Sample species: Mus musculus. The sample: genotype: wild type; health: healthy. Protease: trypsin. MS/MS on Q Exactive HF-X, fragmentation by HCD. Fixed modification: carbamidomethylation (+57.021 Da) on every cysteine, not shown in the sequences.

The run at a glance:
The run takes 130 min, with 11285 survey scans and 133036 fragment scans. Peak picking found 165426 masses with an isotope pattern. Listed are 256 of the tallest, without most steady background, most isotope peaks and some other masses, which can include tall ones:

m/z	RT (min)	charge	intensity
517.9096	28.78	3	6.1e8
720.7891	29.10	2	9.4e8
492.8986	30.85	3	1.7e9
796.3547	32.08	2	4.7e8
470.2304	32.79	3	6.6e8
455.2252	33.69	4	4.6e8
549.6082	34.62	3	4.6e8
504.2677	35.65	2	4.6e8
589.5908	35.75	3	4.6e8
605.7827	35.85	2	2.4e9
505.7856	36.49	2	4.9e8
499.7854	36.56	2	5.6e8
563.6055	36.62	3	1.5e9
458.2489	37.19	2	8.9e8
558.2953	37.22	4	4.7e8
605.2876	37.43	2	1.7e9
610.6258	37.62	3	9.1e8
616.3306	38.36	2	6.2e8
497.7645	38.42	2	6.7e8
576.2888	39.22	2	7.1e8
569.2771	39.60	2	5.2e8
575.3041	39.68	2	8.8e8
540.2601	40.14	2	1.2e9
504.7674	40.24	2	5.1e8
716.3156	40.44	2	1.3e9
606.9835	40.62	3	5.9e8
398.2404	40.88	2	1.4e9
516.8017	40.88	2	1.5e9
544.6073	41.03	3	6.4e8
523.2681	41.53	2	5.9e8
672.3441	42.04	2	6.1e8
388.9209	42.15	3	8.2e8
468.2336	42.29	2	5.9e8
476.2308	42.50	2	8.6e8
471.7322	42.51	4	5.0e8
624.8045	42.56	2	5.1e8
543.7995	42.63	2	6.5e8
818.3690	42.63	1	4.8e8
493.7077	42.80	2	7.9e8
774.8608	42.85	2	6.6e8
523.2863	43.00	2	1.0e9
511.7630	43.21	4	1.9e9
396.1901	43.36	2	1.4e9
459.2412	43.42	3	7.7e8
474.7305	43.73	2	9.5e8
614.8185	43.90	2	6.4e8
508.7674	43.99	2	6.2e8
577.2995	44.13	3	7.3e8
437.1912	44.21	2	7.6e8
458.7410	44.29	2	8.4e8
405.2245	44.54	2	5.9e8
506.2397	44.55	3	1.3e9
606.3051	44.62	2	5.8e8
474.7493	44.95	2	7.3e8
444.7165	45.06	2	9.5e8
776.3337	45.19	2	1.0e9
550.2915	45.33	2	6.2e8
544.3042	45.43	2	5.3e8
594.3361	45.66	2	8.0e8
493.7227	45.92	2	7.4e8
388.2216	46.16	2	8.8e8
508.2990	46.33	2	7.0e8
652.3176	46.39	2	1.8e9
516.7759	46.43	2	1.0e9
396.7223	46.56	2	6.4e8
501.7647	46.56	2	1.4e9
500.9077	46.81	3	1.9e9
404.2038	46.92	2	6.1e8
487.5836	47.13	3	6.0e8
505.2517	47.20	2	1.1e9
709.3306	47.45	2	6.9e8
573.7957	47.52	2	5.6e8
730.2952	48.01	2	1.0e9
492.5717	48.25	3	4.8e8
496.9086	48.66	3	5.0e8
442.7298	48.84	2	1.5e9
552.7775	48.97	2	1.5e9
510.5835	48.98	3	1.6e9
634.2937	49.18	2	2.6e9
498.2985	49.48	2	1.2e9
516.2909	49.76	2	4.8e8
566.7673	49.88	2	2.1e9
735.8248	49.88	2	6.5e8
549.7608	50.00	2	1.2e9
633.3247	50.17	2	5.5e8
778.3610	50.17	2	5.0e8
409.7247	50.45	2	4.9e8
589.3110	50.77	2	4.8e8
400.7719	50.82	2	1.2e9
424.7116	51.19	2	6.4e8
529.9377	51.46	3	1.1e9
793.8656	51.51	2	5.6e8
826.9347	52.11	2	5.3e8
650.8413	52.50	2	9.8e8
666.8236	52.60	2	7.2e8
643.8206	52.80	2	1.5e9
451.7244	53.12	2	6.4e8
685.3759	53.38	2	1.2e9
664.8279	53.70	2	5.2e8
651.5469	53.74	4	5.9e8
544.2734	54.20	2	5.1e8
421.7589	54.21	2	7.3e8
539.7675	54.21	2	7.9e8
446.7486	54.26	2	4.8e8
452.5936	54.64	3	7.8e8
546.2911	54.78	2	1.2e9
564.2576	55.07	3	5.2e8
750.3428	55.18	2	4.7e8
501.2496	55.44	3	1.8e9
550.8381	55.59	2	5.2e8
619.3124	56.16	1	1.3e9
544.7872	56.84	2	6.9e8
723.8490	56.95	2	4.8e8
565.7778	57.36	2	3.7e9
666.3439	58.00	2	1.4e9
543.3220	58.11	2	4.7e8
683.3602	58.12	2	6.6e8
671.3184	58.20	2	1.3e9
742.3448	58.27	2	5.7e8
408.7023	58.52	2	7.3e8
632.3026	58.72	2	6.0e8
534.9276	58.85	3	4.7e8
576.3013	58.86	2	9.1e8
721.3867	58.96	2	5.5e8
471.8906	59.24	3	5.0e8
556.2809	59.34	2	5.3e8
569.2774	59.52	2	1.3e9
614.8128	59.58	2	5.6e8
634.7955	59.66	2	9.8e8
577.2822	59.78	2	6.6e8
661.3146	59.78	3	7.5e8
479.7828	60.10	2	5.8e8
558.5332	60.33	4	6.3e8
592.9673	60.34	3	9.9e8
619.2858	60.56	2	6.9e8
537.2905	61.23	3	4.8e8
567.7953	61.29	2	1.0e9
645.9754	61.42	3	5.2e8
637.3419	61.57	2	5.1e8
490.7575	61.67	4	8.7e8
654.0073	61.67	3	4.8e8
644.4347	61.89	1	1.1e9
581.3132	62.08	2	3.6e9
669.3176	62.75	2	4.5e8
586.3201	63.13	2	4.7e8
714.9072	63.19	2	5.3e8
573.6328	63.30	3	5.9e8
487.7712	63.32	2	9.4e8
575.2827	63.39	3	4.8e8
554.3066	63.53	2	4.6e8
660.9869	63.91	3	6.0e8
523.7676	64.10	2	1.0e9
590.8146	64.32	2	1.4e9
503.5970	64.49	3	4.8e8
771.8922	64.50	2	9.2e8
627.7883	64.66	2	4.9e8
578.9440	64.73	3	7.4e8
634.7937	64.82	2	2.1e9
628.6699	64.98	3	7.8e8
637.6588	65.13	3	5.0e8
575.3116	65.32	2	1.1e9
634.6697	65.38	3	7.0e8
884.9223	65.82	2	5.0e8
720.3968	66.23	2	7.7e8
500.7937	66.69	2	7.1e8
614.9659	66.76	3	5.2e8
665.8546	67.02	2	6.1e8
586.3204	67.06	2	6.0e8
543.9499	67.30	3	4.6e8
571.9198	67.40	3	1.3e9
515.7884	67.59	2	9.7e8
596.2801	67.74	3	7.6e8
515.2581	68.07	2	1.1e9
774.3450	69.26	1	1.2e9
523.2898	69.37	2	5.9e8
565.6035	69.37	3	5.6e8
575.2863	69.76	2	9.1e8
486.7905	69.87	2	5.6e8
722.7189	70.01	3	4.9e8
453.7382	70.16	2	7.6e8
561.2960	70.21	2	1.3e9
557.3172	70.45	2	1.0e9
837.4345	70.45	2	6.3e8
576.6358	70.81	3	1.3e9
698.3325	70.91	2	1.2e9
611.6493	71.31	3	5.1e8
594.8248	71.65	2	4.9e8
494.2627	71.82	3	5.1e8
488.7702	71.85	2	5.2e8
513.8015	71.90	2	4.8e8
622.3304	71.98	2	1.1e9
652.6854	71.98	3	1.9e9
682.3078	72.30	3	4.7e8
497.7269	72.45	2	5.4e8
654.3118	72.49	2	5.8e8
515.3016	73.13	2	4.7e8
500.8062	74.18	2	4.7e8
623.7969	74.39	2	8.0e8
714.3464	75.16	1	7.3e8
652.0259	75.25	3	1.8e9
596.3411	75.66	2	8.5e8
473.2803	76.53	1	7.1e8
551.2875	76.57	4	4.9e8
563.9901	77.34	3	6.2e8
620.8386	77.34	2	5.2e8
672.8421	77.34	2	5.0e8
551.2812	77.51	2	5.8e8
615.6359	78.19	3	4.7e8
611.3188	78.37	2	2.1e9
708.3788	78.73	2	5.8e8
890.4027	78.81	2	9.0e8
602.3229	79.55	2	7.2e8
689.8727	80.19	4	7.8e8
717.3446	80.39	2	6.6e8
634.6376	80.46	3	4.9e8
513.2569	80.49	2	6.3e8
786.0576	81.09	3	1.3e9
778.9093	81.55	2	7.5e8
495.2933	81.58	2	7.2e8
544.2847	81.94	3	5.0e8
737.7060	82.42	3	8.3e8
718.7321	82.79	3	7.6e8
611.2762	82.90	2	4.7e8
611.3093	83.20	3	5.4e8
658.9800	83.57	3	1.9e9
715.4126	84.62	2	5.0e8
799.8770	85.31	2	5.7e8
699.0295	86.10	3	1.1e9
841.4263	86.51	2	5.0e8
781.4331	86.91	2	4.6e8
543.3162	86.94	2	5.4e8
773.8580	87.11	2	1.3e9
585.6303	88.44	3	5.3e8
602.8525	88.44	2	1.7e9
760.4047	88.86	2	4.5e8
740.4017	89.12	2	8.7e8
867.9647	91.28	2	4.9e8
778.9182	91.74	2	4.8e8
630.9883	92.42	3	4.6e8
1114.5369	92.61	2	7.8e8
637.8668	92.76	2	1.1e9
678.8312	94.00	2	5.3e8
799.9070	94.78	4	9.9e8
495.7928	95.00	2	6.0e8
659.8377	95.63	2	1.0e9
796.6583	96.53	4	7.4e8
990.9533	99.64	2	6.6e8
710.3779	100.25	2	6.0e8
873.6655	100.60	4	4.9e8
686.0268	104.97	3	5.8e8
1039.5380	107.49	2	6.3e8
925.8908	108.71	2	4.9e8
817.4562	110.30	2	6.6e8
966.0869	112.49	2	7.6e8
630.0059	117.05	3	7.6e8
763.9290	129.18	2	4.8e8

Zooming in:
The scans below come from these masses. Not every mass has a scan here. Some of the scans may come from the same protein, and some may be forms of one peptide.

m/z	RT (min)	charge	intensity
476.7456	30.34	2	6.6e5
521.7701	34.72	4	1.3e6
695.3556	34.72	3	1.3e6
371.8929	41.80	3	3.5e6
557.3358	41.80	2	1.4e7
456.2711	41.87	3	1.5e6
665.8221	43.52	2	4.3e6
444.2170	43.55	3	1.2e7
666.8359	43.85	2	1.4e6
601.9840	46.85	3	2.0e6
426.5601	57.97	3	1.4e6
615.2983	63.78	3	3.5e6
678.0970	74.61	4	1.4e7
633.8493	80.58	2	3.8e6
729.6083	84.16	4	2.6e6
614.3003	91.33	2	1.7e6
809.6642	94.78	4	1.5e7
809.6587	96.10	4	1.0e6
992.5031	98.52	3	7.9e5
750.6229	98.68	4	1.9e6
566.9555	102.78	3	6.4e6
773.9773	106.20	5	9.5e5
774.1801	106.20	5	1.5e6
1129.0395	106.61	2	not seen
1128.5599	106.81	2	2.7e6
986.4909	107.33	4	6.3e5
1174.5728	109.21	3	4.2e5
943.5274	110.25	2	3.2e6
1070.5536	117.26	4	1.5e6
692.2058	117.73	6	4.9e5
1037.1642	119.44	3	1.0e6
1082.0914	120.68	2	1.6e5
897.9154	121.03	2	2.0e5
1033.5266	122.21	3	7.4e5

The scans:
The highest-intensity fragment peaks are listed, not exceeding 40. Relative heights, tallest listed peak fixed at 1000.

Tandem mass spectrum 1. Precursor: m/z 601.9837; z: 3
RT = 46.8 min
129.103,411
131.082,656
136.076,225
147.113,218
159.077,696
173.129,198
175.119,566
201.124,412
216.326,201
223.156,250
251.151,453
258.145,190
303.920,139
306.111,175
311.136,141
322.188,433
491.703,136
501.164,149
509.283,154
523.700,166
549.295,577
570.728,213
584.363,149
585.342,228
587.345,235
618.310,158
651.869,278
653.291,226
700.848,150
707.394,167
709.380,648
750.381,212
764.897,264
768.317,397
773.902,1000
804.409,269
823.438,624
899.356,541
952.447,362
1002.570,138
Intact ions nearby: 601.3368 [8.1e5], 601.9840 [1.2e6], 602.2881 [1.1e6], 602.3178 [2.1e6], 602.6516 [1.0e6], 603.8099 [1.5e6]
Explained peaks: 147.113 is y1 | 587.345 is y11^2+ | 651.869 is y12^2+ | 709.380 is y13^2+ | 773.902 is y14^2+ | 823.438 is y15^2+ | 549.295 is y15^3+ | 159.077 is b2 | 258.145 is b3 | 129.103 is y1-H2O | 764.897 is y14-H2O^2+ | 131.082 is a2
Putative IDs:
- SAVEDEGLKGK(me2)LSEADK - 20%
- SAVEDEGLK(me2)GKLSEADK - 20%
- another sequence or form - 60%
The site of the modification is ambiguous.
Protein: Heat shock 70 kDa protein 1A (Hspa1a, Q61696) (or a close relative), if the peptide is right

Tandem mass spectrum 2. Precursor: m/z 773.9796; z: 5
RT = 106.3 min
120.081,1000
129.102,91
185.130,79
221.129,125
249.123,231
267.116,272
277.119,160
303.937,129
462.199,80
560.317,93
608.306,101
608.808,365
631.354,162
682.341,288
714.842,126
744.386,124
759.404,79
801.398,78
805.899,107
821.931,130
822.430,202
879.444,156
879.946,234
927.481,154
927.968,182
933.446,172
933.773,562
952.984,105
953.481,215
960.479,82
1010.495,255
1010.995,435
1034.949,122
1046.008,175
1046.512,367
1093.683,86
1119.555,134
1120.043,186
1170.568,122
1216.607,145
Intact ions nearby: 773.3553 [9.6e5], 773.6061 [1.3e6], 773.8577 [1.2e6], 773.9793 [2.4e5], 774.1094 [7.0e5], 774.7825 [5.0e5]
Explained peaks: 759.404 is y7 | 960.479 is y9 | 821.931 is y15^2+ | 879.444 is y16^2+ | 952.984 is y17^2+ | 1010.495 is y18^2+ | 1046.008 is y19^2+ | 1119.555 is y20^2+ | 277.119 is b2 | 462.199 is b4 | 714.842 is b14^2+ | 129.102 is y1-H2O | 805.899 is b16-H2O^2+ | 249.123 is a2 | 120.081 is immonium F | 822.430 is y15^2+ isotope | 879.946 is y16^2+ isotope | 953.481 is y17^2+ isotope | 1010.995 is y18^2+ isotope | 1046.512 is y19^2+ isotope
Putative IDs:
- FENAAAGNKPEAVEVTFADFDGVLYHISNPNGDKTK - 90%
Protein: Actin-related protein 2/3 complex subunit 2 (Arpc2, Q9CVB6)

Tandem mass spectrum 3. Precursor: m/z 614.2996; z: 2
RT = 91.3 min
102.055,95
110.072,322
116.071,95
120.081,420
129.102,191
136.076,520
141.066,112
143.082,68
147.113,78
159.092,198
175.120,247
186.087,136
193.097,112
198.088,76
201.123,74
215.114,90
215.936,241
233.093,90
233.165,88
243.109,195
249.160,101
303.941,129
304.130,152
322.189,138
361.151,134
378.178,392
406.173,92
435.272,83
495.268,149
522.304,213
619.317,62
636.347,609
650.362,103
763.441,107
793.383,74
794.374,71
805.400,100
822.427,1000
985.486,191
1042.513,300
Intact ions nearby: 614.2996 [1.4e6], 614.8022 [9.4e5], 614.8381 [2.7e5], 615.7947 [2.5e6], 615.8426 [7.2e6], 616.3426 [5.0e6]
Explained peaks: 175.120 is y1 | 322.189 is y2 | 435.272 is y3 | 522.304 is y4 | 636.347 is y5 | 822.427 is y6 | 985.486 is y7 | 1042.513 is y8 | 186.087 is b3 | 243.109 is b4 | 406.173 is b5 | 619.317 is y5-NH3 | 805.400 is y6-NH3 | 215.114 is a4 | 378.178 is a5 | 201.123 is int(SL) | 120.081 is immonium F | 136.076 is immonium Y | 159.092 is immonium W
Putative IDs:
- GGAGYWNSLFR - 99%
Protein: Inositol 1,4,5-trisphosphate-gated calcium channel ITPR1 (Itpr1, P11881)

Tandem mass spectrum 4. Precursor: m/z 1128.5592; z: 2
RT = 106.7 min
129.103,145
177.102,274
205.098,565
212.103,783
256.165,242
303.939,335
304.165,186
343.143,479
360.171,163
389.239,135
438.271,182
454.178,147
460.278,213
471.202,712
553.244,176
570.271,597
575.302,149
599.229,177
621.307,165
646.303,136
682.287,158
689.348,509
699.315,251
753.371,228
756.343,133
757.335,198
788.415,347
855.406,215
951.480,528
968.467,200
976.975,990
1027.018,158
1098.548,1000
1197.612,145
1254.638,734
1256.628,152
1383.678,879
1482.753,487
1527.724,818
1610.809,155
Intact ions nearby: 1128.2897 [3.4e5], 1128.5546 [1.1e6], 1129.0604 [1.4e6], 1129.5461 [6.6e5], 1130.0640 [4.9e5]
Explained peaks: 389.239 is y3 | 460.278 is y4 | 575.302 is y5 | 689.348 is y6 | 788.415 is y7 | 951.480 is y8 | 1098.548 is y9 | 1197.612 is y10 | 1254.638 is y11 | 1383.678 is y12 | 1482.753 is y13 | 1610.809 is y14 | 976.975 is y17^2+ | 205.098 is b2 | 304.165 is b3 | 646.303 is b6 | 129.103 is y1-H2O | 968.467 is y17-NH3^2+ | 757.335 is b7-NH3 | 177.102 is a2 | 212.103 is int(PN) | 343.143 is int(PNM) | 471.202 is int(PNMQ) | 570.271 is int(PNMQV) | 699.315 is int(PNMQVE)
Putative IDs:
- GFVPNMQVEGVFYVNDALEK - 99%
Protein: RNA-splicing ligase RtcB homolog (Rtcb, Q99LF4)

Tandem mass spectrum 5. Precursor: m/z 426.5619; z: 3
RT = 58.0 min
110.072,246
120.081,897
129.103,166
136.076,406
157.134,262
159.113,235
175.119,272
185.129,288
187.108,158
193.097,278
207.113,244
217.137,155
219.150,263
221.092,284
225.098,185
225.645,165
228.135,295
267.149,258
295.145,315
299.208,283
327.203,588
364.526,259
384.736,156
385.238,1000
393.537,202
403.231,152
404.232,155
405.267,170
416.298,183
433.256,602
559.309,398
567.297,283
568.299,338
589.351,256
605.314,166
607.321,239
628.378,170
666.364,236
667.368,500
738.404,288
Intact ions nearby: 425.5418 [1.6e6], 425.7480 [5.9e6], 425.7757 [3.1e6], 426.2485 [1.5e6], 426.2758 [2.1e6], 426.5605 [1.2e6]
Explained peaks: no ion series assigned
Putative IDs: no peptide assigned

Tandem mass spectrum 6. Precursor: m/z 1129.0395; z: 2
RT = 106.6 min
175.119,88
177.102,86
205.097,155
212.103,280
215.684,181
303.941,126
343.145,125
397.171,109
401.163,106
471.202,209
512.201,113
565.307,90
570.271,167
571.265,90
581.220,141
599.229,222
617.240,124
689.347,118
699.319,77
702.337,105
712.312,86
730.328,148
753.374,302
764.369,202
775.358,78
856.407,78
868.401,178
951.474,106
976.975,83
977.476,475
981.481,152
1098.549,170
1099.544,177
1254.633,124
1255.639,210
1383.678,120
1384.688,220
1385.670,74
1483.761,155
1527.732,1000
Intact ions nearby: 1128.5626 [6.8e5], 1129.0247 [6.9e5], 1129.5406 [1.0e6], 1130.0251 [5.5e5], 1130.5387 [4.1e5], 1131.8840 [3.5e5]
Relative to scan 4, the neutral mass is about 0.96 Da heavier. The peaks in common include scan 4's b2, y6, y8, y9, y11 and y12. Shifted by that mass, divided by the ion's charge: scan 4's y17^2+ to 977.476.
Explained peaks: 689.347 is y6 | 951.474 is y8 | 1098.549 is y9 | 1254.633 is y11 | 1383.678 is y12 | 977.476 is y17^2+ | 205.097 is b2 | 775.358 is b7 | 856.407 is b8-H2O | 177.102 is a2 | 1099.544 is y9 isotope
Putative IDs:
- GFVPN(deam)MQVEGVFYVNDALEK - 75%
- GFVPNMQ(deam)VEGVFYVNDALEK - 10%
The site of the modification is ambiguous.
Protein: RNA-splicing ligase RtcB homolog (Rtcb, Q99LF4)

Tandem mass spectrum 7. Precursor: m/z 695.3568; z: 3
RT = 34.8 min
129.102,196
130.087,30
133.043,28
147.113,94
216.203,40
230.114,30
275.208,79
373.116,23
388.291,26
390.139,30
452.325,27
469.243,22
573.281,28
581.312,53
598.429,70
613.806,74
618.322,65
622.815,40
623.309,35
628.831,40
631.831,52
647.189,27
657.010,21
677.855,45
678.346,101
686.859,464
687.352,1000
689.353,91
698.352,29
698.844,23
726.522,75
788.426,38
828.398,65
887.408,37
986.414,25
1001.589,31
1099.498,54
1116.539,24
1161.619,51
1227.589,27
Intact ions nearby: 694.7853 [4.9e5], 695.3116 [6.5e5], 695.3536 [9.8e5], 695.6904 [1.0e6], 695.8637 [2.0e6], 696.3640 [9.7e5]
Explained peaks: 618.322 is y6 | 689.353 is y7 | 788.426 is y8 | 628.831 is y13^2+ | 657.010 is y21^3+ | 828.398 is b9 | 698.352 is b15^2+
Putative IDs:
- DRNAAAASAPGADKVAPGTSTR - 60%
- another sequence or form - 40%
Protein: Large ribosomal subunit protein mL53 (Mrpl53, Q9D1H8), if the peptide is right

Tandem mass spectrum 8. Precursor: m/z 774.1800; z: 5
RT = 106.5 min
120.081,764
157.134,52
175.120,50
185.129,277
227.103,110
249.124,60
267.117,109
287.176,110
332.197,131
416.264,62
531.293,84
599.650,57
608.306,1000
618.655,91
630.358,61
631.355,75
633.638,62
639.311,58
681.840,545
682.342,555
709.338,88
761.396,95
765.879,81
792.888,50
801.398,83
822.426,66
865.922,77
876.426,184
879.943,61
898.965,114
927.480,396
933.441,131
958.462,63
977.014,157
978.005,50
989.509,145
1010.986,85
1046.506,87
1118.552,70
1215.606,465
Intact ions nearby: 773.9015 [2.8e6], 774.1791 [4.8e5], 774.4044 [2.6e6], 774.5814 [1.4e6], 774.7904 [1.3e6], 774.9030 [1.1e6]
Explained peaks: 822.426 is y15^2+ | 879.943 is y16^2+ | 1010.986 is y18^2+ | 1046.506 is y19^2+ | 249.124 is a2 | 120.081 is immonium F
Putative IDs:
- FENAAAGNKPEAVEVTFADFDGVLYHISNPN(deam)GDKTK - 40%
- FENAAAGNKPEAVEVTFADFDGVLYHISN(deam)PNGDKTK - 5%
- another sequence or form - 55%
The site of the modification is ambiguous.
Protein: Actin-related protein 2/3 complex subunit 2 (Arpc2, Q9CVB6), if the peptide is right

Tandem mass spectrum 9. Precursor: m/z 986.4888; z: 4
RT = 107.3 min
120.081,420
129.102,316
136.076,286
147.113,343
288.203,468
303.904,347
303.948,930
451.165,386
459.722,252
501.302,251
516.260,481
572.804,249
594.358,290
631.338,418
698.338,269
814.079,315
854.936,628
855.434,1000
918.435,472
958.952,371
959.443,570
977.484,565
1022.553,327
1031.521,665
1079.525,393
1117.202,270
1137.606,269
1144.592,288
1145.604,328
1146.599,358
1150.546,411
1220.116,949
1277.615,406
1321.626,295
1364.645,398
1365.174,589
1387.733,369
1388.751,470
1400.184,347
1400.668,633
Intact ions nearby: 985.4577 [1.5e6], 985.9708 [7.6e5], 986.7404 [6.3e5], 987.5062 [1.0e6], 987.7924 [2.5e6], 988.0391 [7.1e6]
Explained peaks: 698.338 is y6 | 958.952 is y16^2+ | 1079.525 is y18^2+ | 1220.116 is y21^2+ | 1277.615 is y22^2+ | 1364.645 is y24^2+ | 1400.184 is y25^2+ | 918.435 is b9 | 459.722 is b9^2+ | 1031.521 is b10 | 516.260 is b10^2+ | 1144.592 is b11 | 572.804 is b11^2+ | 1365.174 is b26-NH3^2+ | 1400.668 is b27-NH3^2+ | 129.102 is a2 | 136.076 is immonium Y | 1145.604 is b11 isotope | 1146.599 is b11 2nd isotope
Putative IDs:
- VGSKSEVACLLASSDPLAQISEDKPYAELWMGTHPR - 90%
Protein: Mannose-6-phosphate isomerase (Mpi, Q924M7)

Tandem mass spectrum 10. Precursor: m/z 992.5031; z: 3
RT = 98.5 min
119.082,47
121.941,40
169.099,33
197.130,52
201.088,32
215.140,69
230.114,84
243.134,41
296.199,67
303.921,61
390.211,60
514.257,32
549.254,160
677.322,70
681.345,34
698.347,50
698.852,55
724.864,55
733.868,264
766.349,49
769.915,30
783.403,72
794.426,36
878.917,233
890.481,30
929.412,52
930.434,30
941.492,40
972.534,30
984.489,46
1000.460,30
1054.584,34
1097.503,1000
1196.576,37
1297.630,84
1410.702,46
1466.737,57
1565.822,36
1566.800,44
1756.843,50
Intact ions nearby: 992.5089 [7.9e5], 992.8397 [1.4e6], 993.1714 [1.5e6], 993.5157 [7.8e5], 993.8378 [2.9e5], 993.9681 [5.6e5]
Explained peaks: 390.211 is y3 | 766.349 is y6 | 929.412 is y7 | 1000.460 is y8 | 1097.503 is y9 | 549.254 is y9^2+ | 1196.576 is y10 | 1297.630 is y11 | 1410.702 is y12 | 243.134 is b2 | 514.257 is b5 | 677.322 is b6 | 984.489 is b9 | 698.347 is b13^2+ | 1466.737 is b14 | 733.868 is b14^2+ | 1565.822 is b15 | 783.403 is b15^2+ | 890.481 is b17^2+ | 724.864 is b14-H2O^2+ | 215.140 is a2 | 169.099 is int(PA) | 197.130 is int(PV) | 201.088 is int(AE) | 698.852 is b13^2+ isotope
Putative IDs:
- EIAEAYLGHPVTNAVITVPAYFNDSQR - 98%
Protein: Heat shock 70 kDa protein 1A (Hspa1a, Q61696) (or a close relative)

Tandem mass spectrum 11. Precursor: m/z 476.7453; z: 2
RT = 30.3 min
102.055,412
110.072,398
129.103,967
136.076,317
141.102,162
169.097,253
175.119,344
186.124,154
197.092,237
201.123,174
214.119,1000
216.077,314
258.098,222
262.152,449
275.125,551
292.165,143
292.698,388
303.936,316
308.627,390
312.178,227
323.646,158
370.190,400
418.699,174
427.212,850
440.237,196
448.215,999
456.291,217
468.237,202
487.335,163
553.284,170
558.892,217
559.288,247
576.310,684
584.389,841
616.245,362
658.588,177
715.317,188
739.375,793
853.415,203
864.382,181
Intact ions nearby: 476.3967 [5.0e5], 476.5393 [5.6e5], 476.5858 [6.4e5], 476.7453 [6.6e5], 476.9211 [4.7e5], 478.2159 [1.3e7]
Explained peaks: 175.119 is y1 | 262.152 is y2 | 448.215 is y4 | 576.310 is y5 | 739.375 is y6 | 370.190 is y6^2+ | 853.415 is y7 | 427.212 is y7^2+ | 214.119 is b2 | 559.288 is y5-NH3 | 418.699 is y7-NH3^2+ | 197.092 is b2-NH3 | 186.124 is a2 | 468.237 is p-NH3^2+ | 292.165 is int(YK) | 102.055 is immonium E | 136.076 is immonium Y
Putative IDs:
- VNYKGESR - 99%
Protein: Heat shock 70 kDa protein 1A (Hspa1a, Q61696) (or a close relative)

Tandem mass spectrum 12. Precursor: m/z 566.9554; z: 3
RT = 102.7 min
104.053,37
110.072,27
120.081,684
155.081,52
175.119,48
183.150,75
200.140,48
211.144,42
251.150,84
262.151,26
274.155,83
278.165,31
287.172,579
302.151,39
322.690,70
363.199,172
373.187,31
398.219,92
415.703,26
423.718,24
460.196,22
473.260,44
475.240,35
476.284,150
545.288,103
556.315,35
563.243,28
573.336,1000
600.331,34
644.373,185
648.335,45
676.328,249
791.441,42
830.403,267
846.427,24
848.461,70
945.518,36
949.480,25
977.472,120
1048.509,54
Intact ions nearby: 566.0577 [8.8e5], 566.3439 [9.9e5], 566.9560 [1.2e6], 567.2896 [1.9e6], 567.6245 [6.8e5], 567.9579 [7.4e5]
Explained peaks: 175.119 is y1 | 274.155 is y4^2+ | 648.335 is b6 | 373.187 is y3-H2O | 104.053 is immonium M | 120.081 is immonium F
Putative IDs:
- ASFQTLIQMMRSER picked at isotope +1 - 30%
- FESRDSCLRALTSR picked at isotope +1 - 10%
- another sequence or form - 60%
More than one peptide fits the precursor and some of the fragments.
Protein: Inositol 1,4,5-trisphosphate-gated calcium channel ITPR1 (Itpr1, P11881), if the peptide is right

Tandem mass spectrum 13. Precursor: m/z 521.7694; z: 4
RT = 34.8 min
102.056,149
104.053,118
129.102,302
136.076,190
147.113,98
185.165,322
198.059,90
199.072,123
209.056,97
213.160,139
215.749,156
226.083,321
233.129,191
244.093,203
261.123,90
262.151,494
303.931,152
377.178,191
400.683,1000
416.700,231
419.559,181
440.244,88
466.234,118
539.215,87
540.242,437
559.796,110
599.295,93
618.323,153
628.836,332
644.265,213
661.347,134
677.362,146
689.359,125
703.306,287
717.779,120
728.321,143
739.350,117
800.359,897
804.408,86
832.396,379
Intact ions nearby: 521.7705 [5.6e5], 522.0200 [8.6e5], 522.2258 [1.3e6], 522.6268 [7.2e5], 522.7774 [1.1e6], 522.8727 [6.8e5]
Explained peaks: 618.323 is y6 | 689.359 is y7 | 628.836 is y13^2+ | 419.559 is y13^3+ | 599.295 is b6 | 739.350 is b8-H2O
Putative IDs:
- DRNAAAASAPGADKVAPGTSTR - 60%
- another sequence or form - 40%
Protein: Large ribosomal subunit protein mL53 (Mrpl53, Q9D1H8), if the peptide is right
Probable co-eluting peptide: ENPYYDSR, charge 2, m/z 522.23; its peaks: 244.093 is b2 | 262.151 is y2 | 377.178 is y3 | 540.242 is y4 | 703.306 is y5 | 800.359 is y6

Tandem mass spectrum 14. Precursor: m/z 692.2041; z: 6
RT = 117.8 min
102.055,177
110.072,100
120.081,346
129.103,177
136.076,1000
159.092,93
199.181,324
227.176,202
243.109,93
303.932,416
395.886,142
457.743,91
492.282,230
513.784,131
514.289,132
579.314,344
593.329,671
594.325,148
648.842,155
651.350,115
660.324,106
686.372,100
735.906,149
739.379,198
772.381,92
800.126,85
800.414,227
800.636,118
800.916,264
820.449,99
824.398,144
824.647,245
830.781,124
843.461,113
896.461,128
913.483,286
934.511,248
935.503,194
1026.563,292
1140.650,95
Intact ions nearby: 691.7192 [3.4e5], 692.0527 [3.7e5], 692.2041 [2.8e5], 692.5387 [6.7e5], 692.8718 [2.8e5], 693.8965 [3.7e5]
Explained peaks: 593.329 is y10^2+ | 395.886 is y10^3+ | 739.379 is y12^2+ | 227.176 is b2 | 843.461 is b8 | 129.103 is y1-H2O | 648.842 is y11-H2O^2+ | 772.381 is b14-NH3^2+ | 199.181 is a2 | 243.109 is int(NAG) | 102.055 is immonium E | 110.072 is immonium H | 120.081 is immonium F | 136.076 is immonium Y
Putative IDs:
- LLFNAGNIANHFFTVPFLKDVVNVYEPQLQHHVAQK - 60%
- another sequence or form - 40%
Protein: UDP-N-acetylhexosamine pyrophosphorylase (Uap1, Q91YN5), if the peptide is right
Probable co-eluting peptide: FLSHSLVELLNQISPTFK, charge 3, m/z 691.72; its peaks: 492.282 is y4 | 579.314 is y5 | 820.449 is y7 | 1026.563 is b9

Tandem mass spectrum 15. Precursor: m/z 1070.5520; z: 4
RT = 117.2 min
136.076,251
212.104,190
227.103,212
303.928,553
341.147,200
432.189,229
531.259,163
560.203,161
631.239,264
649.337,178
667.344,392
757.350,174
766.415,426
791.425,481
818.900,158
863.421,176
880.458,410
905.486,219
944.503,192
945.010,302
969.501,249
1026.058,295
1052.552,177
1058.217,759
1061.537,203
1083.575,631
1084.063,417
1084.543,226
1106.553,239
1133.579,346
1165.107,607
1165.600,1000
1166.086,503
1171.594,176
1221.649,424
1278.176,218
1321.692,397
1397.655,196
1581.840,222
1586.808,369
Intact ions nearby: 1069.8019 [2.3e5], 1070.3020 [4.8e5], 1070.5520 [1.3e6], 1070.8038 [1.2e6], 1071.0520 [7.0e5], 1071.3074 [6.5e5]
Explained peaks: 1581.840 is y15 | 791.425 is y15^2+ | 969.501 is y18^2+ | 1026.058 is y19^2+ | 1083.575 is y20^2+ | 1165.107 is y21^2+ | 1221.649 is y22^2+ | 1278.176 is y23^2+ | 1321.692 is y24^2+ | 1586.808 is y29^2+ | 1058.217 is y29^3+ | 1133.579 is y31^3+ | 1171.594 is y32^3+ | 667.344 is b6 | 766.415 is b7 | 880.458 is b8 | 1106.553 is b10 | 649.337 is b6-H2O | 863.421 is b8-NH3 | 212.104 is int(NP) | 227.103 is int(PE) | 341.147 is int(NPE) | 432.189 is int(PGYN) | 531.259 is int(PGYNV) | 136.076 is immonium Y | 1165.600 is y21^2+ isotope
Putative IDs:
- VYGSFLVNPEPGYNVSLLYDLENLPASKDSIVHQAGMLK picked at isotope +1 - 90%
Protein: Actin-related protein 2/3 complex subunit 2 (Arpc2, Q9CVB6)

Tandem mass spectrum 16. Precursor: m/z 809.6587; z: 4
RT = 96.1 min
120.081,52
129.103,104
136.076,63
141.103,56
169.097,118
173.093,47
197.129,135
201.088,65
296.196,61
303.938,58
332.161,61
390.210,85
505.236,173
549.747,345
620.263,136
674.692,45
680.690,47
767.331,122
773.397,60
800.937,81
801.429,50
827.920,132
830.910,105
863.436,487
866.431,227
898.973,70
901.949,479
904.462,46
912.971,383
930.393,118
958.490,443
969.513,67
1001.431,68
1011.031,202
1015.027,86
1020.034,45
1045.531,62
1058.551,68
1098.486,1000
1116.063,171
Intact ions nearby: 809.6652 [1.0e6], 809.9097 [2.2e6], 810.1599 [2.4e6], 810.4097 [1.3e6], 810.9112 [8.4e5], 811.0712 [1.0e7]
Explained peaks: 390.210 is y3 | 505.236 is y4 | 620.263 is y5 | 767.331 is y6 | 930.393 is y7 | 1001.431 is y8 | 1098.486 is y9 | 549.747 is y9^2+ | 827.920 is b15^2+ | 863.436 is b16^2+ | 912.971 is b17^2+ | 969.513 is b18^2+ | 1020.034 is b19^2+ | 904.462 is b17-NH3^2+ | 1011.031 is b19-H2O^2+ | 141.103 is int(PA-CO) | 169.097 is int(PA) | 173.093 is int(AE-CO) | 197.129 is int(PV) | 201.088 is int(AE) | 332.161 is int(PAY) | 120.081 is immonium F | 136.076 is immonium Y
Putative IDs:
- MKEIAEAYLGHPVTNAVITVPAYFN(deam)DSQR - 90%
Protein: Heat shock 70 kDa protein 1A (Hspa1a, Q61696) (or a close relative)

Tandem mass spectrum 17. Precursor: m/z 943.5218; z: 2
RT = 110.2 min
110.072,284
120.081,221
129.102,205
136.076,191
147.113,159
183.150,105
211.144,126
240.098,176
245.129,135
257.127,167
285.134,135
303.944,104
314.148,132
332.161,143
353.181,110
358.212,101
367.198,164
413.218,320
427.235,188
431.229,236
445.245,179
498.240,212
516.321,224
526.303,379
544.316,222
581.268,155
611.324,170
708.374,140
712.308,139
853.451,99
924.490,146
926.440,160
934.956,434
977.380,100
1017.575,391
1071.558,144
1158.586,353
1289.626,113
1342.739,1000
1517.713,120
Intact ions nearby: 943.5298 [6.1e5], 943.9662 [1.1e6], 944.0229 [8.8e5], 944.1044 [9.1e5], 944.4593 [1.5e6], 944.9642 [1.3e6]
Explained peaks: 147.113 is y1 | 708.374 is y6 | 1017.575 is y9 | 1342.739 is y12 | 211.144 is b2 | 358.212 is b3 | 445.245 is b4 | 544.316 is b5 | 129.102 is y1-H2O | 427.235 is b4-H2O | 526.303 is b5-H2O | 183.150 is a2 | 516.321 is a5 | 314.148 is int(QGQ) | 332.161 is int(PFS) | 431.229 is int(PFSV) | 120.081 is immonium F
Putative IDs:
- IPFSVPEVPLVFQGQTK - 90%
Protein: Interferon-induced 35 kDa protein homolog (Ifi35, Q9D8C4)
Probable co-eluting peptide: QQLNNMSFAEIIMGYK, charge 2, m/z 943.97; its peaks: 257.127 is b2 | 367.198 is y3 | 498.240 is y4 | 611.324 is y5 | 853.451 is y7 | 924.490 is y8 | 1071.558 is y9 | 1158.586 is y10 | 1289.626 is y11 | 1517.713 is y13

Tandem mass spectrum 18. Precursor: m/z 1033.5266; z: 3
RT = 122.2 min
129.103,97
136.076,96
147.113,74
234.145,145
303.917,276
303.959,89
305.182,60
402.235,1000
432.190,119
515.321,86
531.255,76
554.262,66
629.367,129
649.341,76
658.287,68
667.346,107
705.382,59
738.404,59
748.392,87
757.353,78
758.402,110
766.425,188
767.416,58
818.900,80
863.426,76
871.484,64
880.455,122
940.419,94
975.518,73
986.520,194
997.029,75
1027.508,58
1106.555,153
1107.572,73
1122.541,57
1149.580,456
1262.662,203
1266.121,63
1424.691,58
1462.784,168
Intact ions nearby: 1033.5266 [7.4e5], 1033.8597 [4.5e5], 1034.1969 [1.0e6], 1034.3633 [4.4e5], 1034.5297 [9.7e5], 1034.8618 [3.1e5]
Explained peaks: 147.113 is y1 | 234.145 is y2 | 305.182 is y3 | 402.235 is y4 | 515.321 is y5 | 629.367 is y6 | 758.402 is y7 | 871.484 is y8 | 986.520 is y9 | 1149.580 is y10 | 1262.662 is y11 | 1462.784 is y13 | 997.029 is y18^2+ | 554.262 is b5 | 667.346 is b6 | 766.425 is b7 | 880.455 is b8 | 1106.555 is b10 | 129.103 is y1-H2O | 649.341 is b6-H2O | 863.426 is b8-NH3 | 432.190 is int(PGYN) | 531.255 is int(PGYNV) | 658.287 is int(PEPGYN) | 136.076 is immonium Y
Putative IDs:
- VYGSFLVNPEPGYNVSLLYDLENLPASK - 99%
Protein: Actin-related protein 2/3 complex subunit 2 (Arpc2, Q9CVB6)

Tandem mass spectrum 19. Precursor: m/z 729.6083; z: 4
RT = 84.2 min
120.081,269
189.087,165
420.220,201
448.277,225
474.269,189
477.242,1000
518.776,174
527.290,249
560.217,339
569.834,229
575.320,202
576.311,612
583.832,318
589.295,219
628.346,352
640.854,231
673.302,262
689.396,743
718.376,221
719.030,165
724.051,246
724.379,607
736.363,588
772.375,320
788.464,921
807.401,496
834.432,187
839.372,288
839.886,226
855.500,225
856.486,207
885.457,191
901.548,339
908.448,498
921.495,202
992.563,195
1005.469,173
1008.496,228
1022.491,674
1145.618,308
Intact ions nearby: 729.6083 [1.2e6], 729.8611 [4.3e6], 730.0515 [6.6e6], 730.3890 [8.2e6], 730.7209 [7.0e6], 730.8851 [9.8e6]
Explained peaks: 834.432 is y9 | 1008.496 is y11 | 839.372 is b14-H2O^2+ | 839.886 is b14-NH3^2+ | 120.081 is immonium F
Putative IDs:
- FCKYEHDDIVSTVTVLSSGTQAVSGSK - 60%
- another sequence or form - 40%
Protein: Methylosome protein WDR77 (Wdr77, Q99J09), if the peptide is right
Probable co-eluting peptide: LRKDDPLTNLNTAFDVAER, charge 3, m/z 730.05; its peaks: 474.269 is y4 | 589.295 is y5 | 736.363 is y6 | 807.401 is y7 | 908.448 is y8 | 1022.491 is y9

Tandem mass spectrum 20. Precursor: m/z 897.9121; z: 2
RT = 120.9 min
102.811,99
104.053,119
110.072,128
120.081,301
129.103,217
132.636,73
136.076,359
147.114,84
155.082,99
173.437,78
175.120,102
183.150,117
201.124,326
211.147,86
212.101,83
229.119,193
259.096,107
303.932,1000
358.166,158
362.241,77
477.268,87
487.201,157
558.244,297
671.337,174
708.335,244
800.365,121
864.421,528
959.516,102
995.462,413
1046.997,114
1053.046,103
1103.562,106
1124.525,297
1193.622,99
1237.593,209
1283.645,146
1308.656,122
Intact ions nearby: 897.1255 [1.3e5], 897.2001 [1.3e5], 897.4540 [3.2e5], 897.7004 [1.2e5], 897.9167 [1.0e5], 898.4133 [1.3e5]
Explained peaks: 175.120 is y1 | 708.335 is y5 | 864.421 is y7 | 995.462 is y8 | 1124.525 is y9 | 1237.593 is y10 | 229.119 is b2 | 358.166 is b3 | 487.201 is b4 | 558.244 is b5 | 671.337 is b6 | 800.365 is b7 | 201.124 is a2 | 104.053 is immonium M
Putative IDs:
- DLEEALEMGVDW(diox)SLR - 85%
- another sequence or form - 15%
Protein: RNA-splicing ligase RtcB homolog (Rtcb, Q99LF4)

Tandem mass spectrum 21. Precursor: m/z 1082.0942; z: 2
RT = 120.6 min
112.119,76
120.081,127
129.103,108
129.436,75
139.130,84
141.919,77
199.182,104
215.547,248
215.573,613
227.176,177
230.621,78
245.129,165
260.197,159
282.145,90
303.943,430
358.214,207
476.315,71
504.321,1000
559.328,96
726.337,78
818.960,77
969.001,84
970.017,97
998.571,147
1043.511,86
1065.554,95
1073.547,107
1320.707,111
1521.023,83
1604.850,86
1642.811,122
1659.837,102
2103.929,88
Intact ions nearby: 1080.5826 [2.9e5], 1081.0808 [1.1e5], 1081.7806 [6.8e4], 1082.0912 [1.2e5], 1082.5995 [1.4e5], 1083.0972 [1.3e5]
Explained peaks: 260.197 is y2 | 504.321 is y4 | 998.571 is y8 | 1320.707 is y11 | 1604.850 is y14 | 969.001 is y17^2+ | 227.176 is b2 | 559.328 is b5 | 1659.837 is b15 | 129.103 is y1-H2O | 1642.811 is b15-NH3 | 199.182 is a2 | 245.129 is int(PF) | 358.214 is int(PFL) | 120.081 is immonium F
Putative IDs:
- LLFNAGNIANHFFTVPFLK - 90%
Protein: UDP-N-acetylhexosamine pyrophosphorylase (Uap1, Q91YN5)

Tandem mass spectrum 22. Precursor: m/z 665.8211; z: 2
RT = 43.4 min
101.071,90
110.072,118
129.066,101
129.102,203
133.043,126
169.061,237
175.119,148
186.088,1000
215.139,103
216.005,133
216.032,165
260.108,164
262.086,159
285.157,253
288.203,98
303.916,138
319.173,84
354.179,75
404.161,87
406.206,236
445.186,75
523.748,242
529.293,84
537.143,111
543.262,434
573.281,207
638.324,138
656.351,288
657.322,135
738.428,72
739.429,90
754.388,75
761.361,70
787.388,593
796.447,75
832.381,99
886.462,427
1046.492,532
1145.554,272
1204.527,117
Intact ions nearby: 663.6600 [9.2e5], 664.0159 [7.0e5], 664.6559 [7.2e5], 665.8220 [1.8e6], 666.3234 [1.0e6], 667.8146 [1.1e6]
Explained peaks: 175.119 is y1 | 319.173 is y3 | 406.206 is y4 | 543.262 is y5 | 656.351 is y6 | 787.388 is y7 | 886.462 is y8 | 1046.492 is y9 | 523.748 is y9^2+ | 1145.554 is y10 | 573.281 is y10^2+ | 186.088 is b2 | 285.157 is b3 | 445.186 is b4 | 169.061 is b2-NH3 | 260.108 is int(VC) | 101.071 is immonium Q | 110.072 is immonium H | 133.043 is immonium C(cam)
Putative IDs:
- GQVCVMIHSGSR - 99%
Protein: RNA-splicing ligase RtcB homolog (Rtcb, Q99LF4)

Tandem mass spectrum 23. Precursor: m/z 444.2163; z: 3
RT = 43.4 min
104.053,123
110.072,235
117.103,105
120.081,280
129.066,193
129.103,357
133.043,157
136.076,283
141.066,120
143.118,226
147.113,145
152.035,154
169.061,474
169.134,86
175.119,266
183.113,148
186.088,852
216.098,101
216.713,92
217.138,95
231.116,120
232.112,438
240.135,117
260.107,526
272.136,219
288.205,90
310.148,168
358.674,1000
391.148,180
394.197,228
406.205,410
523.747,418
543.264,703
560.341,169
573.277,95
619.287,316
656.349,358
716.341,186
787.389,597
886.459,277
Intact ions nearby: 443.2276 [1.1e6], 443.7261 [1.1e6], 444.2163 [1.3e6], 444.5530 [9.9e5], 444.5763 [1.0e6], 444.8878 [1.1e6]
The same neutral mass as scan 22, at another charge and at about the same time. Recurring here: scan 22's y1, y4, y5, y6, y7, y8, y9^2+ and y10^2+.
Explained peaks: 175.119 is y1 | 406.205 is y4 | 543.264 is y5 | 272.136 is y5^2+ | 656.349 is y6 | 787.389 is y7 | 394.197 is y7^2+ | 886.459 is y8 | 523.747 is y9^2+ | 573.277 is y10^2+ | 186.088 is b2 | 169.061 is b2-NH3 | 231.116 is int(VM) | 232.112 is int(VC-CO) | 260.107 is int(VC) | 391.148 is int(CVM) | 104.053 is immonium M | 110.072 is immonium H | 133.043 is immonium C(cam)
Putative IDs:
- GQVCVMIHSGSR - 99%
Protein: RNA-splicing ligase RtcB homolog (Rtcb, Q99LF4)

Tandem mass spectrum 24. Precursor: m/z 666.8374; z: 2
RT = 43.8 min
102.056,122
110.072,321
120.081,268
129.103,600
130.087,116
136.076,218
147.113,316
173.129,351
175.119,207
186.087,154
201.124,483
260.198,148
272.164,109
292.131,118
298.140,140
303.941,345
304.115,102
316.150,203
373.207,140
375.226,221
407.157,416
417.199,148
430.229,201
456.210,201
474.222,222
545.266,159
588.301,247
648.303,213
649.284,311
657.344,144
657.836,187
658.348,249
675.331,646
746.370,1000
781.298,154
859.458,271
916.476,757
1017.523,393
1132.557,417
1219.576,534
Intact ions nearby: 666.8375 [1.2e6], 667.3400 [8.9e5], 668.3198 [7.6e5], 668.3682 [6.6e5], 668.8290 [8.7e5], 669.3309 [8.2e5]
Explained peaks: 147.113 is y1 | 373.207 is y3 | 430.229 is y4 | 588.301 is y6 | 675.331 is y7 | 746.370 is y8 | 859.458 is y9 | 916.476 is y10 | 1017.523 is y11 | 1132.557 is y12 | 1219.576 is y13 | 201.124 is b2 | 316.150 is b3 | 417.199 is b4 | 474.222 is b5 | 658.348 is b7 | 129.103 is y1-H2O | 130.087 is y1-NH3 | 298.140 is b3-H2O | 456.210 is b5-H2O | 173.129 is a2 | 657.836 is p-H2O^2+ | 304.115 is int(SDT) | 102.056 is immonium E
Putative IDs:
- ISDTGLASGTGPEK - 99%
Protein: Lysine-specific demethylase 3B (Kdm3b, Q6ZPY7)

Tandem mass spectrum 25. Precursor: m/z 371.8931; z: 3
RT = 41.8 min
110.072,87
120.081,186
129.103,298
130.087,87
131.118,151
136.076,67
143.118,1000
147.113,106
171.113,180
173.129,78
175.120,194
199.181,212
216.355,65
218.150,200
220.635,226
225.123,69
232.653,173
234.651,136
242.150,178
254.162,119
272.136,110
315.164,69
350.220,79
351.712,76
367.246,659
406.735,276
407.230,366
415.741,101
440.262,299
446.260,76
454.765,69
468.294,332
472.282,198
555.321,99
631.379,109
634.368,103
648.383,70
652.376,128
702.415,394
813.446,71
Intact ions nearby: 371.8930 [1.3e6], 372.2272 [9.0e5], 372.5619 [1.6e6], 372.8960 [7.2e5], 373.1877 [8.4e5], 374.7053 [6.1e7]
Explained peaks: 147.113 is y1 | 218.150 is y2 | 446.260 is y4 | 631.379 is y6 | 702.415 is y7 | 351.712 is y7^2+ | 415.741 is y8^2+ | 472.282 is y9^2+ | 171.113 is b2 | 129.103 is y1-H2O | 130.087 is y1-NH3 | 813.446 is y8-NH3 | 406.735 is y8-H2O^2+ | 407.230 is y8-NH3^2+ | 143.118 is a2 | 242.150 is int(IQ)
Putative IDs:
- GLIQAGKVEAK - 99%
Protein: Pyrroline-5-carboxylate reductase 3 (Pycr3, Q9DCC4)

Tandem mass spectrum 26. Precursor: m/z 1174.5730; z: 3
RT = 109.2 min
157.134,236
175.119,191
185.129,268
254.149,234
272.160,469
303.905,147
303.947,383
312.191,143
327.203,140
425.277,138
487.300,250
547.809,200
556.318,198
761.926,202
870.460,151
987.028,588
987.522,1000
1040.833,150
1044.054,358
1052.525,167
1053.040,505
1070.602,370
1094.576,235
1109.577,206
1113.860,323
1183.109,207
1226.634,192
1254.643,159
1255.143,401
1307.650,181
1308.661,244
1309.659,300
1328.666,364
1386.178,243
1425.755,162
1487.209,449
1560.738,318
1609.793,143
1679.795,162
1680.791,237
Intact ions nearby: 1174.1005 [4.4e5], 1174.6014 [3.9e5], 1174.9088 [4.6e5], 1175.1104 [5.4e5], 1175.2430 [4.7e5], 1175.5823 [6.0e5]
Explained peaks: 547.809 is y11^2+ | 761.926 is y15^2+ | 987.028 is y19^2+ | 1254.643 is y24^2+ | 185.129 is b2 | 272.160 is b3 | 254.149 is b3-H2O | 1679.795 is b32-NH3^2+ | 157.134 is a2 | 987.522 is y19^2+ isotope | 1255.143 is y24^2+ isotope
Putative IDs:
- ALSMFSDDFGSFMLPHSEPLAFPARPGGQGNIK - 60%
- another sequence or form - 40%
Protein: Heat shock protein beta-7 (Hspb7, P35385), if the peptide is right

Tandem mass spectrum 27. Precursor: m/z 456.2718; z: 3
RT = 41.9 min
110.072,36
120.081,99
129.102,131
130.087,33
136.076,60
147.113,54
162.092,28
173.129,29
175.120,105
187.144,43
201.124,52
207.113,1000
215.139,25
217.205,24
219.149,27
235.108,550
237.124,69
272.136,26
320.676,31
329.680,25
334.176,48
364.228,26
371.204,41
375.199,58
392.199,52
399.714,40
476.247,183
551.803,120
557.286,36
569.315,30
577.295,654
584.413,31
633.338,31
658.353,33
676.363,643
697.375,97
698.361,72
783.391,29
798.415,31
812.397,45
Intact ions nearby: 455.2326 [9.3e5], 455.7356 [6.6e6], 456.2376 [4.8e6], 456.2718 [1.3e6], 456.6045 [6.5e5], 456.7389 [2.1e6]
Explained peaks: 147.113 is y1 | 584.413 is y5 | 783.391 is b6 | 392.199 is b6^2+ | 129.102 is y1-H2O | 130.087 is y1-NH3 | 110.072 is immonium H | 120.081 is immonium F
Putative IDs:
- HRFEVNPVLKK - 60%
- another sequence or form - 40%
Protein: CTP synthase 1 (Ctps1, P70698), if the peptide is right

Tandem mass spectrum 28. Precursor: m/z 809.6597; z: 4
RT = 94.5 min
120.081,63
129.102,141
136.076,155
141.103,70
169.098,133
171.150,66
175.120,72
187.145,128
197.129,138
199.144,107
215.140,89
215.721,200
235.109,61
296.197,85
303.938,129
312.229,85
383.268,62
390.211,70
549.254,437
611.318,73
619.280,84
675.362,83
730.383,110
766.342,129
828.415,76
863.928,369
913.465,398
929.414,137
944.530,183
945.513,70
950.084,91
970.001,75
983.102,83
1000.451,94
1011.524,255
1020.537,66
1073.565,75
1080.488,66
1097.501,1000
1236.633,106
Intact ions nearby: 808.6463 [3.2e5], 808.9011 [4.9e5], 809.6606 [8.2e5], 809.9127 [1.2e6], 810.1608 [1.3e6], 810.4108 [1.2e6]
Compared with scan 10, the neutral mass is about 260.12 Da heavier. Shared peaks include scan 10's y3, y6, y7, y8, y9 and y9^2+. Shifted by that mass, divided by the ion's charge: that scan's b13^2+ to 828.415 (b15^2+ here), b14^2+ to 863.928 (b16^2+ here), b15^2+ to 913.465 (b17^2+ here), b17^2+ to 1020.537 (b19^2+ here).
Explained peaks: 175.120 is y1 | 390.211 is y3 | 619.280 is y5 | 766.342 is y6 | 929.414 is y7 | 1000.451 is y8 | 1097.501 is y9 | 549.254 is y9^2+ | 828.415 is b15^2+ | 863.928 is b16^2+ | 913.465 is b17^2+ | 970.001 is b18^2+ | 1020.537 is b19^2+ | 1080.488 is y9-NH3 | 1011.524 is b19-H2O^2+ | 141.103 is int(PA-CO) | 169.098 is int(PA) | 187.145 is int(IT-CO) | 197.129 is int(PV) | 215.140 is int(IT) | 235.109 is int(AY) | 120.081 is immonium F | 136.076 is immonium Y
Putative IDs:
- MKEIAEAYLGHPVTN(deam)AVITVPAYFNDSQR - 65%
- another sequence or form - 35%
Protein: Heat shock 70 kDa protein 1A (Hspa1a, Q61696) (or a close relative), if the peptide is right

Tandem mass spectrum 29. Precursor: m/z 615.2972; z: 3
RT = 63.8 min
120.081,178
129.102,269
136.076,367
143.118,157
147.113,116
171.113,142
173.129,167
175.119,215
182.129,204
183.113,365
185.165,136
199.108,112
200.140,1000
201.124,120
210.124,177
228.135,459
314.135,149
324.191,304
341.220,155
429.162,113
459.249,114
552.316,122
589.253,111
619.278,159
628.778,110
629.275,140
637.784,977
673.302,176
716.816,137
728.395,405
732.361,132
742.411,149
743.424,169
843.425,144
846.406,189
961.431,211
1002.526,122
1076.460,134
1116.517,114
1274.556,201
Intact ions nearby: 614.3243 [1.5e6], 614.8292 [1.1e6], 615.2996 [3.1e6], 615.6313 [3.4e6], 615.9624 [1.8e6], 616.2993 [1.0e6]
Explained peaks: 175.119 is y1 | 459.249 is y3 | 619.278 is y4 | 732.361 is y5 | 846.406 is y6 | 961.431 is y7 | 1076.460 is y8 | 589.253 is y9^2+ | 1274.556 is y10 | 637.784 is y10^2+ | 673.302 is y11^2+ | 716.816 is y12^2+ | 228.135 is b2 | 341.220 is b3 | 628.778 is y10-H2O^2+ | 629.275 is y10-NH3^2+ | 210.124 is b2-H2O | 324.191 is b3-NH3 | 552.316 is b6-H2O | 200.140 is a2 | 171.113 is int(PT-CO) | 199.108 is int(PT) | 314.135 is int(PTD) | 429.162 is int(PTDN(deam)) | 120.081 is immonium F
Putative IDs:
- QVLASAPTDN(deam)NLCHFR - 95%
- QVLASAPTDNN(deam)LCHFR - 5%
The site of the modification is ambiguous.
Protein: Pyrroline-5-carboxylate reductase 3 (Pycr3, Q9DCC4)

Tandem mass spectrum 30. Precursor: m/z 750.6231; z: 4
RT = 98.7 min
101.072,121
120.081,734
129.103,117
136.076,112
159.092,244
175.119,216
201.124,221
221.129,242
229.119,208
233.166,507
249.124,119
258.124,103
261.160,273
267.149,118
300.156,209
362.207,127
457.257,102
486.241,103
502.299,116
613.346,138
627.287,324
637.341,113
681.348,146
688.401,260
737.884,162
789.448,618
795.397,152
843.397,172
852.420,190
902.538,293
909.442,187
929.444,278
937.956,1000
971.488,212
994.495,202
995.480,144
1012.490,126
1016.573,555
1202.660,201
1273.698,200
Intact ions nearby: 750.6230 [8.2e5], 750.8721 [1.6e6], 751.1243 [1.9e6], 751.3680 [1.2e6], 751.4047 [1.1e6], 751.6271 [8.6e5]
Explained peaks: 175.119 is y1 | 613.346 is y5 | 843.397 is y7 | 971.488 is y8 | 486.241 is y8^2+ | 681.348 is y11^2+ | 737.884 is y12^2+ | 795.397 is y13^2+ | 852.420 is y14^2+ | 909.442 is y15^2+ | 937.956 is y16^2+ | 994.495 is y17^2+ | 261.160 is b2 | 362.207 is b3 | 637.341 is b5 | 1012.490 is b8 | 929.444 is y16-NH3^2+ | 233.166 is a2 | 221.129 is int(FT-CO) | 249.124 is int(FT) | 101.072 is immonium Q | 120.081 is immonium F | 136.076 is immonium Y
Putative IDs:
- LFTFQFNNLGNNDINYIKDDTSHIR - 99%
Protein: Ubiquitin carboxyl-terminal hydrolase 15 (Usp15, Q8R5H1)
Probable co-eluting peptide: EVAWNLTSVDLVR, charge 2, m/z 751.41; its peaks: 229.119 is b2 | 300.156 is b3 | 502.299 is y4 | 688.401 is y6 | 789.448 is y7 | 1016.573 is y9 | 1202.660 is y10 | 1273.698 is y11

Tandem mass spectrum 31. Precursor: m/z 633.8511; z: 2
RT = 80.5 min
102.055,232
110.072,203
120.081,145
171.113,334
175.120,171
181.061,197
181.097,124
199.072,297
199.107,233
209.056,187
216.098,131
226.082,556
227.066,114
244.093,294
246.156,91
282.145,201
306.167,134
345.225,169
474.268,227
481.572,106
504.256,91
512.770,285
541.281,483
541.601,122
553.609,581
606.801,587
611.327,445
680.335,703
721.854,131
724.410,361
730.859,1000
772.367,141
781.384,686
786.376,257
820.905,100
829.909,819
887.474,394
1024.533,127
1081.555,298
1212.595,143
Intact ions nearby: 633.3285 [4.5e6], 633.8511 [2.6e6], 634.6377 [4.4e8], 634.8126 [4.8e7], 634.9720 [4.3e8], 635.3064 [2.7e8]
Explained peaks: no ion series assigned
Putative IDs: unknown
Several fragments fit a peptide of similar m/z: ENPTTFMGHYLHEVAR, charge 3, m/z 634.64; its peaks: 175.120 is y1 | 244.093 is b2 | 246.156 is y2 | 345.225 is y3 | 474.268 is y4 | 611.327 is y5 | 724.410 is y6 | 887.474 is y7 | 1024.533 is y8 | 1081.555 is y9 | 1212.595 is y10

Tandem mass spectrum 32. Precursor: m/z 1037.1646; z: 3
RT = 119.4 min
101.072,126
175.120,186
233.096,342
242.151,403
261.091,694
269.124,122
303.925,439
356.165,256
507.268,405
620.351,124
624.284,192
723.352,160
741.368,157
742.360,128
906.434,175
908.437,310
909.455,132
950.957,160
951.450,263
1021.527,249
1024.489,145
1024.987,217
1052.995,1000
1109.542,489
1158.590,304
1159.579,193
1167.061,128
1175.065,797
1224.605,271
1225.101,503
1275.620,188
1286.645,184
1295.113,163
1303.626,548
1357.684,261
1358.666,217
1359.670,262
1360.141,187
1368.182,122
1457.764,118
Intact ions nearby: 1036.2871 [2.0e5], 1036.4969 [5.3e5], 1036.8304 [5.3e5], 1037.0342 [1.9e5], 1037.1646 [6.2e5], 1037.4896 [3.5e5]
Explained peaks: 175.120 is y1 | 507.268 is y4 | 620.351 is y5 | 908.437 is y7 | 1021.527 is y8 | 1158.590 is y9 | 1286.645 is y10 | 1357.684 is y11 | 950.957 is y16^2+ | 1024.489 is y17^2+ | 1052.995 is y18^2+ | 1109.542 is y19^2+ | 1175.065 is y20^2+ | 1224.605 is y21^2+ | 1303.626 is y23^2+ | 261.091 is b2 | 906.434 is y15-H2O^2+ | 1295.113 is y23-NH3^2+ | 1358.666 is y24-H2O^2+ | 356.165 is b3-H2O | 741.368 is b7-H2O | 233.096 is a2 | 242.151 is int(LQ) | 101.072 is immonium Q | 1024.987 is y17^2+ isotope | 1225.101 is y21^2+ isotope
Putative IDs:
- EMLQGTVMLGFADEEVAQHLCQIGQFR picked at isotope +2 - 99%
Protein: Interferon-induced 35 kDa protein homolog (Ifi35, Q9D8C4)

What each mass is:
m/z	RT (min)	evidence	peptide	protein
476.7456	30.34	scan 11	VNYKGESR	Hspa1a (or a close relative)
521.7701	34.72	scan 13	DRNAAAASAPGADKVAPGTSTR (uncertain)	Mrpl53, if the peptide is right
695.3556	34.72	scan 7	DRNAAAASAPGADKVAPGTSTR (uncertain)	Mrpl53, if the peptide is right
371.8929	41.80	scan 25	GLIQAGKVEAK	Pycr3
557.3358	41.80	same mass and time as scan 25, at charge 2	GLIQAGKVEAK	Pycr3
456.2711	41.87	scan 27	HRFEVNPVLKK (uncertain)	Ctps1, if the peptide is right
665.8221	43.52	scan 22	GQVCVMIHSGSR	Rtcb
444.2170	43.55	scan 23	GQVCVMIHSGSR	Rtcb
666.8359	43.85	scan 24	ISDTGLASGTGPEK	Kdm3b
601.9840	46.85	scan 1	SAVEDEGLKGK(me2)LSEADK (only a guess)	Hspa1a (or a close relative), if the peptide is right
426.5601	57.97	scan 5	unknown	-
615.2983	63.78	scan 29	QVLASAPTDN(deam)NLCHFR (site uncertain)	Pycr3
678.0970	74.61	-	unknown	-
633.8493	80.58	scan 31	unknown	-
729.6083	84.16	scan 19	FCKYEHDDIVSTVTVLSSGTQAVSGSK (uncertain)	Wdr77, if the peptide is right
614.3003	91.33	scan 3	GGAGYWNSLFR	Itpr1
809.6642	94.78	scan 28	MKEIAEAYLGHPVTN(deam)AVITVPAYFNDSQR (uncertain)	Hspa1a (or a close relative), if the peptide is right
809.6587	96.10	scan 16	MKEIAEAYLGHPVTNAVITVPAYFN(deam)DSQR	Hspa1a (or a close relative)
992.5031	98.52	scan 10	EIAEAYLGHPVTNAVITVPAYFNDSQR	Hspa1a (or a close relative)
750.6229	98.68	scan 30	LFTFQFNNLGNNDINYIKDDTSHIR	Usp15
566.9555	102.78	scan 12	ASFQTLIQMMRSER picked at isotope +1 (only a guess)	Itpr1, if the peptide is right
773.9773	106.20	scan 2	FENAAAGNKPEAVEVTFADFDGVLYHISNPNGDKTK	Arpc2
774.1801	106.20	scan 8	FENAAAGNKPEAVEVTFADFDGVLYHISNPN(deam)GDKTK (only a guess)	Arpc2, if the peptide is right
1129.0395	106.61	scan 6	GFVPN(deam)MQVEGVFYVNDALEK (site uncertain)	Rtcb
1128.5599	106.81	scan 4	GFVPNMQVEGVFYVNDALEK	Rtcb
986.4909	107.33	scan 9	VGSKSEVACLLASSDPLAQISEDKPYAELWMGTHPR	Mpi
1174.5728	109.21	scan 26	ALSMFSDDFGSFMLPHSEPLAFPARPGGQGNIK (uncertain)	Hspb7, if the peptide is right
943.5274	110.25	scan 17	IPFSVPEVPLVFQGQTK	Ifi35
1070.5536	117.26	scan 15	VYGSFLVNPEPGYNVSLLYDLENLPASKDSIVHQAGMLK picked at isotope +1	Arpc2
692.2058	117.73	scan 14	LLFNAGNIANHFFTVPFLKDVVNVYEPQLQHHVAQK (uncertain)	Uap1, if the peptide is right
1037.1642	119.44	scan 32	EMLQGTVMLGFADEEVAQHLCQIGQFR picked at isotope +2	Ifi35
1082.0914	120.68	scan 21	LLFNAGNIANHFFTVPFLK	Uap1
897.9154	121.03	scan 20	DLEEALEMGVDW(diox)SLR	Rtcb
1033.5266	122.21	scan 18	VYGSFLVNPEPGYNVSLLYDLENLPASK	Arpc2

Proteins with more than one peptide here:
- Scans 2, 15 and 18: 3 peptides of Actin-related protein 2/3 complex subunit 2 (Arpc2, Q9CVB6). These scans cover residues 19-54 and 79-117 of its 300 residues. Scan 8 may belong here too.
- Scans 4, 6, 20, 22 and 23: 3 peptides of RNA-splicing ligase RtcB homolog (Rtcb, Q99LF4). These scans cover residues 25-44, 167-181 and 252-263 of its 505 residues.
- Scans 10, 11 and 16: 3 peptides of Heat shock 70 kDa protein 1A (Hspa1a, Q61696). These scans cover residues 105-112 and 127-155 of its 641 residues. Each could also come from a close relative. Scans 1 and 28 may belong here too.
- Scans 17 and 32: 2 peptides of Interferon-induced 35 kDa protein homolog (Ifi35, Q9D8C4). These scans cover residues 41-57 and 173-199 of its 286 residues.
- Scans 25 and 29: 2 peptides of Pyrroline-5-carboxylate reductase 3 (Pycr3, Q9DCC4). These scans cover residues 26-52 of its 274 residues.